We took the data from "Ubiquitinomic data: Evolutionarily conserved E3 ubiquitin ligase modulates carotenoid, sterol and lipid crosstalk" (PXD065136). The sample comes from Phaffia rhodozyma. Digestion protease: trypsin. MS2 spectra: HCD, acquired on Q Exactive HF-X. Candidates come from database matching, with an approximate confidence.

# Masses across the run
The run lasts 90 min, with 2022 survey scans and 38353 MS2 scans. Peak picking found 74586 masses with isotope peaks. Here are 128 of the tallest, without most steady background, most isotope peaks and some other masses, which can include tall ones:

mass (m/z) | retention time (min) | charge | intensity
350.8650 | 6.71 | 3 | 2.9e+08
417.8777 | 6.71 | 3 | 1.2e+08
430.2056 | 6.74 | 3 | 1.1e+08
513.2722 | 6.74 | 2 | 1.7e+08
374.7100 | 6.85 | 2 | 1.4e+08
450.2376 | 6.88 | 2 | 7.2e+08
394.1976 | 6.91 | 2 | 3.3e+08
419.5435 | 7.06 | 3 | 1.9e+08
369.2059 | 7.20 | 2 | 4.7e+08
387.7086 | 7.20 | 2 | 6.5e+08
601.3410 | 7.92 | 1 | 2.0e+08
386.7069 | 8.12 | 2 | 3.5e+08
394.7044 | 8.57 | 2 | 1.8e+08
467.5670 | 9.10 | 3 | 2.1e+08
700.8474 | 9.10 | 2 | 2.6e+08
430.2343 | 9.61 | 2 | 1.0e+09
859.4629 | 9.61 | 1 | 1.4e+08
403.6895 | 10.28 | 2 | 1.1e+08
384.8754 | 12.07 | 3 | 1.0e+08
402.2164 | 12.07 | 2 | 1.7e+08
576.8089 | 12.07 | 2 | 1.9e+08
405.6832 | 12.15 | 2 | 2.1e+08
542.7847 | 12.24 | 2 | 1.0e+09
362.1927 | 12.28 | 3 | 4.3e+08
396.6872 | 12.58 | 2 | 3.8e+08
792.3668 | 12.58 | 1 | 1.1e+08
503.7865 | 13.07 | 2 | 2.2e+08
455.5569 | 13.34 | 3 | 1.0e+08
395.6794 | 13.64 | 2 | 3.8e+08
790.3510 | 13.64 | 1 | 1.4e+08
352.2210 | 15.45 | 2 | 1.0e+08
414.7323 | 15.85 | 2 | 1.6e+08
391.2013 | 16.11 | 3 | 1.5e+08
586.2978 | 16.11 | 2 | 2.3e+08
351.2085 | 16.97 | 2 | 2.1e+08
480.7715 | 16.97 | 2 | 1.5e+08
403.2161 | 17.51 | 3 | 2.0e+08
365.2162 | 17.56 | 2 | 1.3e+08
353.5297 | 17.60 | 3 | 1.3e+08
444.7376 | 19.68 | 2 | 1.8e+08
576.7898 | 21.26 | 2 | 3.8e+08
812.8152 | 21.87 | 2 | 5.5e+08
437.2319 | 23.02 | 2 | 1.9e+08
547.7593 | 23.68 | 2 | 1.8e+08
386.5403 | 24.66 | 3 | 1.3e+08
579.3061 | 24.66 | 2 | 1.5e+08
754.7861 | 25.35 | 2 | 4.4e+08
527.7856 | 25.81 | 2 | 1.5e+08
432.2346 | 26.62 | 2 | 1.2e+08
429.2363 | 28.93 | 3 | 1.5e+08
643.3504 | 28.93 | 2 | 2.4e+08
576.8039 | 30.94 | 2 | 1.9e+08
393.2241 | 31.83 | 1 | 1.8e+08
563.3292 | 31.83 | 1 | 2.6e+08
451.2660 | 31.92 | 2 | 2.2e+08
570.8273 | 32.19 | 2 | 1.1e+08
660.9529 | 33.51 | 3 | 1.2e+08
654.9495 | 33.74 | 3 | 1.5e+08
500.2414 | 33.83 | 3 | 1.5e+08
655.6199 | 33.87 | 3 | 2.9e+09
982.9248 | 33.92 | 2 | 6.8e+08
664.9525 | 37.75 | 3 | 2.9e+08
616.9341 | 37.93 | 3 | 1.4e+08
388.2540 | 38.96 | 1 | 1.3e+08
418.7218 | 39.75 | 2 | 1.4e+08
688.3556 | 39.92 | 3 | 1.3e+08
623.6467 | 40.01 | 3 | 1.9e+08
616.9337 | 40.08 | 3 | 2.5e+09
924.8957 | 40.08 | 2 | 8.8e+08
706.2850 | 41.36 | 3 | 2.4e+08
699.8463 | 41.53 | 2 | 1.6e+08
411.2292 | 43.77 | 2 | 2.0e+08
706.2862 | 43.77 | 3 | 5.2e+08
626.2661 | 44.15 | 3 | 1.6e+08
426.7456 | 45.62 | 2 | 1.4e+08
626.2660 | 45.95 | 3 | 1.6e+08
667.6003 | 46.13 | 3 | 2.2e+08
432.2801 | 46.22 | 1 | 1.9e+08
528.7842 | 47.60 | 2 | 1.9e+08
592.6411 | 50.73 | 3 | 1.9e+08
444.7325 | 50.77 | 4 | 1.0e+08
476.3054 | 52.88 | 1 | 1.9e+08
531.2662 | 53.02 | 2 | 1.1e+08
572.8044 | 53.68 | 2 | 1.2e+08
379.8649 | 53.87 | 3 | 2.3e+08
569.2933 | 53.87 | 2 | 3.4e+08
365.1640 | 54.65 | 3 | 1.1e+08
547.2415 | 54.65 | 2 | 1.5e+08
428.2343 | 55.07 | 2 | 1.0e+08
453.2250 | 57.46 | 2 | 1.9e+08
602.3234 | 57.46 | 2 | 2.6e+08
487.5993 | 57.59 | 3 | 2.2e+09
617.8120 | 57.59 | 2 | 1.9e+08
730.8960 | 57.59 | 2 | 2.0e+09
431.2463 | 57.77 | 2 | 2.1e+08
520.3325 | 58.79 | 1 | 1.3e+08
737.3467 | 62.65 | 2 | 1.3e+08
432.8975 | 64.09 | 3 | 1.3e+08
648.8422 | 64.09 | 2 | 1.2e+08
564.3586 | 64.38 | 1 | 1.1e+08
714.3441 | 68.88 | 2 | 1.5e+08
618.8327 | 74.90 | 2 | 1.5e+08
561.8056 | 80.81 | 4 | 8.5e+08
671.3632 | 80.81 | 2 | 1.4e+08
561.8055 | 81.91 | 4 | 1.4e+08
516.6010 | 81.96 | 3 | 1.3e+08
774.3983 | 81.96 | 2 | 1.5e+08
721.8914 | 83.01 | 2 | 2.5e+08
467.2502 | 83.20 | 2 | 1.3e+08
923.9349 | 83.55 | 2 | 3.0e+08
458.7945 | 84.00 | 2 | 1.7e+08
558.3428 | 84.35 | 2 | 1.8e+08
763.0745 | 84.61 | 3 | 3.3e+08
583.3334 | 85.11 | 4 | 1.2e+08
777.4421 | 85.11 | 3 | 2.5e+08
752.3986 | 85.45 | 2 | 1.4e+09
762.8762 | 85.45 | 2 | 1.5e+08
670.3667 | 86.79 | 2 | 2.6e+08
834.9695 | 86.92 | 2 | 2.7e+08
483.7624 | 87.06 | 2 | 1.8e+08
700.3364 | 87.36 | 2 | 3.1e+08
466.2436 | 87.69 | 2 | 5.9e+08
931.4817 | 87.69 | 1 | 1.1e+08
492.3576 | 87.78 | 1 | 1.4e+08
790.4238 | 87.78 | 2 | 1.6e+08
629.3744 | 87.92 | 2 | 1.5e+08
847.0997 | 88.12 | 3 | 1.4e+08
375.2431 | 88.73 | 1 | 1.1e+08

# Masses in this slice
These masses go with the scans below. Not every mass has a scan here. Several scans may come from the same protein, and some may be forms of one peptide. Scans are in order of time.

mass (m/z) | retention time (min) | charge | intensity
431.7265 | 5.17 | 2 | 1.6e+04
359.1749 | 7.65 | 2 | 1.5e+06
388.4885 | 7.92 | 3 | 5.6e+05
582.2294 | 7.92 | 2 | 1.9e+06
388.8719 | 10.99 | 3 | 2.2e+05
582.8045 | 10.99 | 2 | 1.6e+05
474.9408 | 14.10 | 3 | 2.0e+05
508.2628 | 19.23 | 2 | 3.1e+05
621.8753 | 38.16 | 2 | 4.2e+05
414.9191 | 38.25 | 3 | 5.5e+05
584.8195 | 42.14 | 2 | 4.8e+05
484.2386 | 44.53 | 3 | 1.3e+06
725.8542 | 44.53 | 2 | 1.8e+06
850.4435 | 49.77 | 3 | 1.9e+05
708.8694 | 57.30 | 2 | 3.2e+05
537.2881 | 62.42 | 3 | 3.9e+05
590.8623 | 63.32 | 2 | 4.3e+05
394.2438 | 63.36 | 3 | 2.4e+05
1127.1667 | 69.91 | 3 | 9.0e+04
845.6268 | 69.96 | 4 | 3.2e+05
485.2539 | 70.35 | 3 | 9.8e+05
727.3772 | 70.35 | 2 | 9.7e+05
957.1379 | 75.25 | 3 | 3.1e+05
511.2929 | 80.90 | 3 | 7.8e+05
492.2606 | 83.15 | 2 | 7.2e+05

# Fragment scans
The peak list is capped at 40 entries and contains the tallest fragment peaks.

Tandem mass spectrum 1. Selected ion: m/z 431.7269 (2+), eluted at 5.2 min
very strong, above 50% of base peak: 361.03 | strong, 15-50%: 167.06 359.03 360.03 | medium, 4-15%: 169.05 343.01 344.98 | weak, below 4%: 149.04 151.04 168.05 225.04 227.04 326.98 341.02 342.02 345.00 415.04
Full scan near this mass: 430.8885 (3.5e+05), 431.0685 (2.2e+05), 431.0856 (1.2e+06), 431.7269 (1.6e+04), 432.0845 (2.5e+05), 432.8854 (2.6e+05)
Marked peaks: nothing assigned
Top hit: unidentified

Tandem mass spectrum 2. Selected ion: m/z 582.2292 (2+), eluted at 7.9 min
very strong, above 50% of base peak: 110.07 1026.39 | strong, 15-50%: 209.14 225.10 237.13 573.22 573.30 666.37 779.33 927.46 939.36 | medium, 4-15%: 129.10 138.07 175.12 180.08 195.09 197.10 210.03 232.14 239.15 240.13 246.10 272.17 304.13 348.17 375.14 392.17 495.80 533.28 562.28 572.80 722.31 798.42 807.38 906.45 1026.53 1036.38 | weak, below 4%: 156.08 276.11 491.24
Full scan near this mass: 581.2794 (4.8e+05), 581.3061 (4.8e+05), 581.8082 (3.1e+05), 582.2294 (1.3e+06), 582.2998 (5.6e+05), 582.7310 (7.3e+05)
Marked peaks:
m/z 175.12: y1
m/z 232.14: y2
m/z 392.17: y3
m/z 491.24: y4
m/z 562.28: y5
m/z 722.31: y6
m/z 779.33: y7
m/z 939.36: y8
m/z 1026.39: y9
m/z 225.10: b2
m/z 375.14: y3-17
m/z 197.10: a2
m/z 573.22: parent-18^2+
m/z 110.07: imm(H)
Top hit: HSC[Carbamidomethyl]GC[Carbamidomethyl]AVC[Carbamidomethyl]GR, 99%

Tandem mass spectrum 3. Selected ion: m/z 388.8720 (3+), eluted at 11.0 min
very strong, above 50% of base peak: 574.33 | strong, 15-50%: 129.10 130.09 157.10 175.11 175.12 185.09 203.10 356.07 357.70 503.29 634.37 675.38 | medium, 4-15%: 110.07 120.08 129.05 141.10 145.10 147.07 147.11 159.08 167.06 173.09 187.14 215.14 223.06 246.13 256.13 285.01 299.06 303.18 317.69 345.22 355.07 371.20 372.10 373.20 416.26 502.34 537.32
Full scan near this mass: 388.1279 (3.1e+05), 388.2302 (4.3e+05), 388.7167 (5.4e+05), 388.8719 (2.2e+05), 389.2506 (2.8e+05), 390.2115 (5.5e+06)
Marked peaks:
m/z 147.11: y1
m/z 537.32: y4
m/z 634.37: y5
m/z 317.69: y5^2+
m/z 129.10: y1-18
m/z 130.09: y1-17
m/z 373.20: y6-18^2+
Top hit: TQTAEPAYRK, 85%

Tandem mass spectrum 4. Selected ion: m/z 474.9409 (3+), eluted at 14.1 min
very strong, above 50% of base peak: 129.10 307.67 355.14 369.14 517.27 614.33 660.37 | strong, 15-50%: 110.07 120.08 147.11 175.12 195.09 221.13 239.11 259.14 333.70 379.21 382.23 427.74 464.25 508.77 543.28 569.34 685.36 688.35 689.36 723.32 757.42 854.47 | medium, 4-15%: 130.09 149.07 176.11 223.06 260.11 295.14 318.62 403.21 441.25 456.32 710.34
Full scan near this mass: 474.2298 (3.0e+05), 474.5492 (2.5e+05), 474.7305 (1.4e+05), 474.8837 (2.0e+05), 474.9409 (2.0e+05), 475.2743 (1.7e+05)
Marked peaks:
m/z 175.12: y1
m/z 464.25: y4
m/z 660.37: y6
m/z 757.42: y7
m/z 379.21: y7^2+
m/z 854.47: y8
m/z 427.74: y8^2+
m/z 441.25: b5
m/z 221.13: b5^2+
m/z 569.34: b6
m/z 333.70: b7^2+
m/z 382.23: b8^2+
m/z 259.14: y2-17
Top hit: KGPSAKPPPVSTTR, 90%

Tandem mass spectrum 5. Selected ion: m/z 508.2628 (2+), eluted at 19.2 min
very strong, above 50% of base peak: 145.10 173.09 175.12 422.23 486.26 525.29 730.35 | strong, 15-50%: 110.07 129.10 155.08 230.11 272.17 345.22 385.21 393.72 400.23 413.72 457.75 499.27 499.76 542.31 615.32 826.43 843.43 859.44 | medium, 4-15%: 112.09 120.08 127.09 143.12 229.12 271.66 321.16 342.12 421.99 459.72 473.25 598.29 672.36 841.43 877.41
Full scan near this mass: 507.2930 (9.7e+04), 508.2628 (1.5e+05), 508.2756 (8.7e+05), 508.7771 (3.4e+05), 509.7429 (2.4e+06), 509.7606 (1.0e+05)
Marked peaks:
m/z 175.12: y1
m/z 272.17: y2
m/z 400.23: y4
m/z 615.32: y6
m/z 730.35: y7
m/z 843.43: y8
m/z 173.09: b2
m/z 155.08: b2-18
m/z 145.10: a2
m/z 229.12: internal LD
m/z 112.09: imm(R-17)
Top hit: TALDQSGAPR, 99%

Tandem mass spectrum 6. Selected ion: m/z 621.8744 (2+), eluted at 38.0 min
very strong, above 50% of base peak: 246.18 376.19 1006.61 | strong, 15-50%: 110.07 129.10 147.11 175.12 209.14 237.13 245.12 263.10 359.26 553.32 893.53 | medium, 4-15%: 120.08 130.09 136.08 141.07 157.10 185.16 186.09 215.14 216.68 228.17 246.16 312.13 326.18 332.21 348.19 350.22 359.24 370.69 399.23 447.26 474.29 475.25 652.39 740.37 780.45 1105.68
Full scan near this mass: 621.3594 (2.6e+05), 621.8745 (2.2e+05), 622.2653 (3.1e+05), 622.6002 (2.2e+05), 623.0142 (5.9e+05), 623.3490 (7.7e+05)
Marked peaks:
m/z 175.12: y1
m/z 553.32: y5
m/z 652.39: y6
m/z 780.45: y7
m/z 893.53: y8
m/z 1006.61: y9
m/z 1105.68: y10
m/z 237.13: b2
m/z 350.22: b3
m/z 332.21: b3-18
m/z 209.14: a2
m/z 110.07: imm(H)
Top hit: HVILQVAHGIR, 99%

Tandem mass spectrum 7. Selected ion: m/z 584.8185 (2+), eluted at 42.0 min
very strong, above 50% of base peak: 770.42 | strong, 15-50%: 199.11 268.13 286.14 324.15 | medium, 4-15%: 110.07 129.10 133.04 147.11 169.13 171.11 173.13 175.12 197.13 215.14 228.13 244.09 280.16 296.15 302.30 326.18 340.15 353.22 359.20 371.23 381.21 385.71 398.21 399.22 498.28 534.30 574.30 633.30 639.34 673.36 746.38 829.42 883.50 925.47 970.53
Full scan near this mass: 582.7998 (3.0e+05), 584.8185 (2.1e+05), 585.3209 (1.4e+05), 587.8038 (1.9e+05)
Marked peaks:
m/z 175.12: y1
m/z 359.20: y3
m/z 574.30: y5
m/z 673.36: y6
m/z 770.42: y7
m/z 385.71: y7^2+
m/z 883.50: y8
m/z 970.53: y9
m/z 534.30: y10^2+
m/z 199.11: b2
m/z 286.14: b3
m/z 399.22: b4
m/z 268.13: b3-18
m/z 381.21: b4-18
m/z 171.11: a2
m/z 371.23: a4
m/z 169.13: internal PV-28
m/z 197.13: internal PV
Top hit: TPSLPVSQPSR, 99%

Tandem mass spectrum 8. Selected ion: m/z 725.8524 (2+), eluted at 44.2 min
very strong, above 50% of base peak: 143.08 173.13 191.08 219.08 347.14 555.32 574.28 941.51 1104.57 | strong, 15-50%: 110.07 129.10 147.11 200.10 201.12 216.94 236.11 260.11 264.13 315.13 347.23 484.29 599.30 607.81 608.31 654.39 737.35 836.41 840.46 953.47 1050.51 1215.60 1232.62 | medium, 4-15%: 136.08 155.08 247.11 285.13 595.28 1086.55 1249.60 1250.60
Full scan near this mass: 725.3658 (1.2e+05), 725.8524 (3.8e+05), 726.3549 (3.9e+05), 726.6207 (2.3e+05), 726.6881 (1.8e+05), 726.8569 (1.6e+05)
Marked peaks:
m/z 147.11: y1
m/z 347.23: y3
m/z 484.29: y4
m/z 555.32: y5
m/z 654.39: y6
m/z 840.46: y8
m/z 941.51: y9
m/z 1104.57: y10
m/z 1232.62: y11
m/z 219.08: b2
m/z 347.14: b3
m/z 129.10: y1-18
m/z 1086.55: y10-18
m/z 1215.60: y11-17
m/z 607.81: y11-18^2+
m/z 608.31: y11-17^2+
m/z 191.08: a2
m/z 260.11: internal MQ
m/z 110.07: imm(H)
m/z 136.08: imm(Y)
Top hit: SMQYTDAVAHTVK, 99%
Further peaks fit a co-eluting peptide: TVAQDVVYPDQSK (2+), giving b2 201.12, y5 574.28, y6 737.35, y7 836.41, y9 1050.51, y11 1249.60

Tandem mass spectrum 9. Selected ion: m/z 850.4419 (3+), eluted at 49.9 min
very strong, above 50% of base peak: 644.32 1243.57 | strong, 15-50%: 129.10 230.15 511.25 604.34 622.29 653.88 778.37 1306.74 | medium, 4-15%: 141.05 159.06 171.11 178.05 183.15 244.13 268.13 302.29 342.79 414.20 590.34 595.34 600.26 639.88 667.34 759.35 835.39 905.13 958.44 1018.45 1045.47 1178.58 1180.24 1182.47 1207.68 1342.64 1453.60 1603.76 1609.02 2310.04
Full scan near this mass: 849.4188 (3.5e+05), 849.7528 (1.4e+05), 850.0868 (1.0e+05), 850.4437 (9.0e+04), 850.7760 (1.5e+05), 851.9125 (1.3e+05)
Marked peaks:
m/z 644.32: y6
m/z 759.35: y7
m/z 958.44: y9
m/z 1045.47: y10
m/z 1243.57: y12
m/z 622.29: y12^2+
m/z 1342.64: y13
m/z 230.15: b2
m/z 1207.68: b12
m/z 604.34: b12^2+
m/z 1306.74: b13
m/z 653.88: b13^2+
m/z 171.11: b3-17^2+
m/z 595.34: b12-18^2+
m/z 600.26: internal PTSAQD
Top hit: TKKPSPLANNGVVPTSAQDPGSPMR, 90%

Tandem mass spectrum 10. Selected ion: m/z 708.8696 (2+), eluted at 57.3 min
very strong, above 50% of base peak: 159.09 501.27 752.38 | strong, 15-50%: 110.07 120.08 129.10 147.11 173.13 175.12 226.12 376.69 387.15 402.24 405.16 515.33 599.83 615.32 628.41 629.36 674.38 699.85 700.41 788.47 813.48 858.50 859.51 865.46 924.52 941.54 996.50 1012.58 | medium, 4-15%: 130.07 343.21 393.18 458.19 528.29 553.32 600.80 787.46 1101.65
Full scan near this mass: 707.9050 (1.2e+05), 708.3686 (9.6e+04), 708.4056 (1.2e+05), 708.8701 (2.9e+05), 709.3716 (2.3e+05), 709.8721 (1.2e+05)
Marked peaks:
m/z 147.11: y1
m/z 501.27: y4
m/z 629.36: y5
m/z 700.41: y6
m/z 813.48: y7
m/z 941.54: y8
m/z 1012.58: y9
m/z 599.83: y10^2+
m/z 405.16: b3
m/z 129.10: y1-18
m/z 924.52: y8-17
m/z 387.15: b3-18
m/z 458.19: b4-18
m/z 996.50: b9-17
m/z 226.12: internal PQ
m/z 159.09: imm(W)
Top hit: MSWAQIAKPQEK, 90%

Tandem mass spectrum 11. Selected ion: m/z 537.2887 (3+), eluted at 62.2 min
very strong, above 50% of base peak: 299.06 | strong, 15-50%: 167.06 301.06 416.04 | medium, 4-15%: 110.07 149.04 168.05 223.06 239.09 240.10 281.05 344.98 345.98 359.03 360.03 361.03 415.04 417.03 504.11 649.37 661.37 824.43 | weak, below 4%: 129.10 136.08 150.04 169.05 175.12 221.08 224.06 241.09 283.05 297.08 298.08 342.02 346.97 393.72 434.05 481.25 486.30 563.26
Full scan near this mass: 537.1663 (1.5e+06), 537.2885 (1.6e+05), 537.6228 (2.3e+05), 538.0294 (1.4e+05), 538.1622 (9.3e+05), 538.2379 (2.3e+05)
Marked peaks:
m/z 175.12: y1
m/z 486.30: y4
m/z 649.37: y5
m/z 393.72: y6^2+
m/z 661.37: b5
m/z 824.43: b6
m/z 481.25: b7^2+
m/z 110.07: imm(H)
m/z 136.08: imm(Y)
Top hit: RYVLEYHYTPLR, 85%

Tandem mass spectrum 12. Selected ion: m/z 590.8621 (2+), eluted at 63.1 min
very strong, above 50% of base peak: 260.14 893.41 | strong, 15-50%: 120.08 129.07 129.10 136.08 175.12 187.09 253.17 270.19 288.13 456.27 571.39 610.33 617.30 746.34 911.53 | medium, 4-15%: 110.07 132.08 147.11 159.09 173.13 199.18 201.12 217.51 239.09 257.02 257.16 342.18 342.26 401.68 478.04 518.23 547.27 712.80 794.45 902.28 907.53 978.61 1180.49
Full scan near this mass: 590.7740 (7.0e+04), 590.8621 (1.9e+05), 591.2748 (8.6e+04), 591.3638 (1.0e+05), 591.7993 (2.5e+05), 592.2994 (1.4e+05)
Marked peaks:
m/z 175.12: y1
m/z 571.39: y5
m/z 911.53: y8
m/z 456.27: y8^2+
m/z 270.19: b2
m/z 610.33: b5
m/z 794.45: b7
m/z 907.53: b8
m/z 257.16: y2-17
m/z 253.17: b2-17
Top hit: LRPQDLALVR, 99%

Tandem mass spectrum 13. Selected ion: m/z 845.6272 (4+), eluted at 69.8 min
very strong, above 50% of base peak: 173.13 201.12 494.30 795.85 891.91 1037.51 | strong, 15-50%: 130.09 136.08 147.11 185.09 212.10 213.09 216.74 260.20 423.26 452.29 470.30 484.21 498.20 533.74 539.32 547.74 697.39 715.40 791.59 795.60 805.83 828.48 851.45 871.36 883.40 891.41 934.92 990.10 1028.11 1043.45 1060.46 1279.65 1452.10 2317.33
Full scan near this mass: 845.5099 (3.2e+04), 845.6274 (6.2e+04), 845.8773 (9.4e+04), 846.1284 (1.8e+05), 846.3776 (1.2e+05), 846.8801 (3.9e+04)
Marked peaks:
m/z 147.11: y1
m/z 260.20: y2
m/z 423.26: y3
m/z 494.30: y4
m/z 851.45: y7
m/z 1037.51: y9
m/z 1279.65: y10
m/z 891.41: y14^2+
m/z 934.92: y15^2+
m/z 1043.45: y17^2+
m/z 1028.11: y26^3+
m/z 1060.46: y27^3+
m/z 795.60: y27^4+
m/z 201.12: b2
m/z 130.09: y1-17
m/z 173.13: a2
m/z 185.09: internal SP
m/z 212.10: internal PN
m/z 213.09: internal PD
m/z 136.08: imm(Y)
m/z 795.85: y27^4+ 13C
m/z 891.91: y14^2+ 13C
Top hit: ISPDATQHGC[Carbamidomethyl]QVGC[Carbamidomethyl]SPNMC[Carbamidomethyl]K[GG]GEELDAYIK, 90%

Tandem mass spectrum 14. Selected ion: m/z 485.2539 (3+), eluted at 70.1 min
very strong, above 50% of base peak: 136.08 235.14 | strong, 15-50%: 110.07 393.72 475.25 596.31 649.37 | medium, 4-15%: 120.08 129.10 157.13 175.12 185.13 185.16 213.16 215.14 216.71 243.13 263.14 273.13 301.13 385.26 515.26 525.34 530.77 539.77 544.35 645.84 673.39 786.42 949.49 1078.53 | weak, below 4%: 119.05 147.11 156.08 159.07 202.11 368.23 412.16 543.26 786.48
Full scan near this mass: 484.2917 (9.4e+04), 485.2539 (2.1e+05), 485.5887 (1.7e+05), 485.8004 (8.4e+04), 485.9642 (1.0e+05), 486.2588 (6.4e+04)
Relative to scan 11, the neutral mass is about 156.10 Da lighter. The peaks in common include scan 11's y1, y5 and y6^2+.
Marked peaks:
m/z 175.12: y1
m/z 385.26: y3
m/z 649.37: y5
m/z 786.42: y6
m/z 393.72: y6^2+
m/z 949.49: y7
m/z 475.25: y7^2+
m/z 1078.53: y8
m/z 539.77: y8^2+
m/z 596.31: y9^2+
m/z 645.84: y10^2+
m/z 263.14: b2
m/z 368.23: y3-17
m/z 530.77: y8-18^2+
m/z 235.14: a2
m/z 185.16: internal VL-28
m/z 213.16: internal VL
m/z 215.14: internal LE-28
m/z 243.13: internal LE
m/z 273.13: internal YH-28
m/z 301.13: internal YH
m/z 543.26: internal LEYH
m/z 110.07: imm(H)
m/z 136.08: imm(Y)
Top hit: YVLEYHYTPLR, 99%

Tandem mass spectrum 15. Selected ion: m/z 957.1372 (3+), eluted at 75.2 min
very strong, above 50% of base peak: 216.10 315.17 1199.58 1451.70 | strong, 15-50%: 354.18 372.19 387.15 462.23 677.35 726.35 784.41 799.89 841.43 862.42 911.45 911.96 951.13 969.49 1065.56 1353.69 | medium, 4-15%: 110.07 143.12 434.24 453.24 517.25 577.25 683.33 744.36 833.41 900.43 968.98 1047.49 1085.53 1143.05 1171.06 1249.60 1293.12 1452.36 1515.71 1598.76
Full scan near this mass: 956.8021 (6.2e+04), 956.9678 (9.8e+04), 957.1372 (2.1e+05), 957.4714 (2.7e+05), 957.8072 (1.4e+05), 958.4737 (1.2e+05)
Marked peaks:
m/z 517.25: y5
m/z 784.41: y8
m/z 841.43: y9
m/z 969.49: y11
m/z 1353.69: y15
m/z 677.35: y15^2+
m/z 911.45: y19^2+
m/z 1085.53: y22^2+
m/z 1171.06: y25^2+
m/z 1199.58: y26^2+
m/z 372.19: b4
m/z 1047.49: b12
m/z 1515.71: b16
m/z 1065.56: y12-17
m/z 354.18: b4-18
m/z 453.24: b5-18
m/z 143.12: a2
m/z 951.13: parent-17^3+
m/z 315.17: internal LNS
m/z 110.07: imm(H)
m/z 911.96: y19^2+ 13C
Top hit: GLNSVGGGGPHNPFSHPSSIGAGPGIGPMGR selected as M+1, 90%

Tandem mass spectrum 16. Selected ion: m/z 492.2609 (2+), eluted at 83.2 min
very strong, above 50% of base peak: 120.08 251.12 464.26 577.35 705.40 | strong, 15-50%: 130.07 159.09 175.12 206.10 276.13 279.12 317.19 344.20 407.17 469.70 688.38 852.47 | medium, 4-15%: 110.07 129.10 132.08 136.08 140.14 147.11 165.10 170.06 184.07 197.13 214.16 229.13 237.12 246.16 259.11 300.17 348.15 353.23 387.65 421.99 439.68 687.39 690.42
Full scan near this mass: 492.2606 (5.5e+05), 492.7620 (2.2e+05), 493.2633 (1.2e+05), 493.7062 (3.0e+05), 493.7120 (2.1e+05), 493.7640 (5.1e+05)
Marked peaks:
m/z 175.12: y1
m/z 246.16: y2
m/z 317.19: y3
m/z 464.26: y4
m/z 577.35: y5
m/z 705.40: y6
m/z 852.47: y7
m/z 279.12: b2
m/z 407.17: b3
m/z 229.13: y2-17
m/z 300.17: y3-17
m/z 688.38: y6-17
m/z 251.12: a2
m/z 276.13: internal FQ
m/z 120.08: imm(F)
Top hit: MFQIFAAR, 99%

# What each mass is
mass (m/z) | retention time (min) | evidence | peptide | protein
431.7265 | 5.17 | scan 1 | unknown | -
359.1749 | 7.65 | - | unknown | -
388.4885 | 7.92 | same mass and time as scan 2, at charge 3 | HSC[Carbamidomethyl]GC[Carbamidomethyl]AVC[Carbamidomethyl]GR | Stress response protein NST1 (A0A0F7STV3)
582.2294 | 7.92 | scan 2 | HSC[Carbamidomethyl]GC[Carbamidomethyl]AVC[Carbamidomethyl]GR | Stress response protein NST1 (A0A0F7STV3)
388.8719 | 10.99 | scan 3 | TQTAEPAYRK | Serine threonine-protein kinase (A0A0F7SX80)
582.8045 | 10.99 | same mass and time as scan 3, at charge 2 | TQTAEPAYRK | Serine threonine-protein kinase (A0A0F7SX80)
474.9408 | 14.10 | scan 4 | KGPSAKPPPVSTTR | Stress response protein NST1 (A0A0F7STV3)
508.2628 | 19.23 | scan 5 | TALDQSGAPR | Uncharacterized protein (A0A0F7SFC8)
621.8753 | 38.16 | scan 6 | HVILQVAHGIR | Serine threonine-protein kinase (A0A0F7SX80)
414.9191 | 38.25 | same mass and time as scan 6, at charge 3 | HVILQVAHGIR | Serine threonine-protein kinase (A0A0F7SX80)
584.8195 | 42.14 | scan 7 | TPSLPVSQPSR | Uncharacterized protein (A0A0F7SFC8)
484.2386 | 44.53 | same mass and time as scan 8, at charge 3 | SMQYTDAVAHTVK | Predicted haloacid dehalogenase-like hydrolase (A0A0F7SW29)
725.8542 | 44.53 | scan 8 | SMQYTDAVAHTVK | Predicted haloacid dehalogenase-like hydrolase (A0A0F7SW29)
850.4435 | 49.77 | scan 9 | TKKPSPLANNGVVPTSAQDPGSPMR | Serine threonine-protein kinase (A0A0F7SX80)
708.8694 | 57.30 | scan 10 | MSWAQIAKPQEK | -
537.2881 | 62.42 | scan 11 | RYVLEYHYTPLR | Predicted haloacid dehalogenase-like hydrolase (A0A0F7SW29)
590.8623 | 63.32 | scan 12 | LRPQDLALVR | Predicted haloacid dehalogenase-like hydrolase (A0A0F7SW29)
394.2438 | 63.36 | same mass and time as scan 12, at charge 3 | LRPQDLALVR | Predicted haloacid dehalogenase-like hydrolase (A0A0F7SW29)
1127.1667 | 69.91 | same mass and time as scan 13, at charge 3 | ISPDATQHGC[Carbamidomethyl]QVGC[Carbamidomethyl]SPNMC[Carbamidomethyl]K[GG]GEELDAYIK | Predicted haloacid dehalogenase-like hydrolase (A0A0F7SW29)
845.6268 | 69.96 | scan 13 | ISPDATQHGC[Carbamidomethyl]QVGC[Carbamidomethyl]SPNMC[Carbamidomethyl]K[GG]GEELDAYIK | Predicted haloacid dehalogenase-like hydrolase (A0A0F7SW29)
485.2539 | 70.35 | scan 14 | YVLEYHYTPLR | Predicted haloacid dehalogenase-like hydrolase (A0A0F7SW29)
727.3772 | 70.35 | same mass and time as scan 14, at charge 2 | YVLEYHYTPLR | Predicted haloacid dehalogenase-like hydrolase (A0A0F7SW29)
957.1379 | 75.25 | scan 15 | GLNSVGGGGPHNPFSHPSSIGAGPGIGPMGR selected as M+1 | Stress response protein NST1 (A0A0F7STV3)
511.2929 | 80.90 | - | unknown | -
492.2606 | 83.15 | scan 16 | MFQIFAAR | Stress response protein NST1 (A0A0F7STV3)

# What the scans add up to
- Scans 2, 4, 15 and 16: 4 peptides of Stress response protein NST1 (A0A0F7STV3, Phaffia rhodozyma). These scans cover residues 654-663, 942-949, 1209-1222 and 1615-1645 of its 1661 residues.
- Scans 3, 6 and 9: 3 peptides of Serine threonine-protein kinase (A0A0F7SX80, Phaffia rhodozyma). These scans cover residues 97-106, 250-260 and 639-663 of its 664 residues.
- Scans 5 and 7: 2 peptides of Uncharacterized protein (A0A0F7SFC8, Phaffia rhodozyma). These scans cover residues 51-61 and 96-105 of its 1068 residues.
- Scans 8, 11, 12, 13 and 14: 5 peptides of Predicted haloacid dehalogenase-like hydrolase (A0A0F7SW29, Phaffia rhodozyma). These scans cover residues 23-34, 45-57, 146-174 and 198-207 of its 251 residues.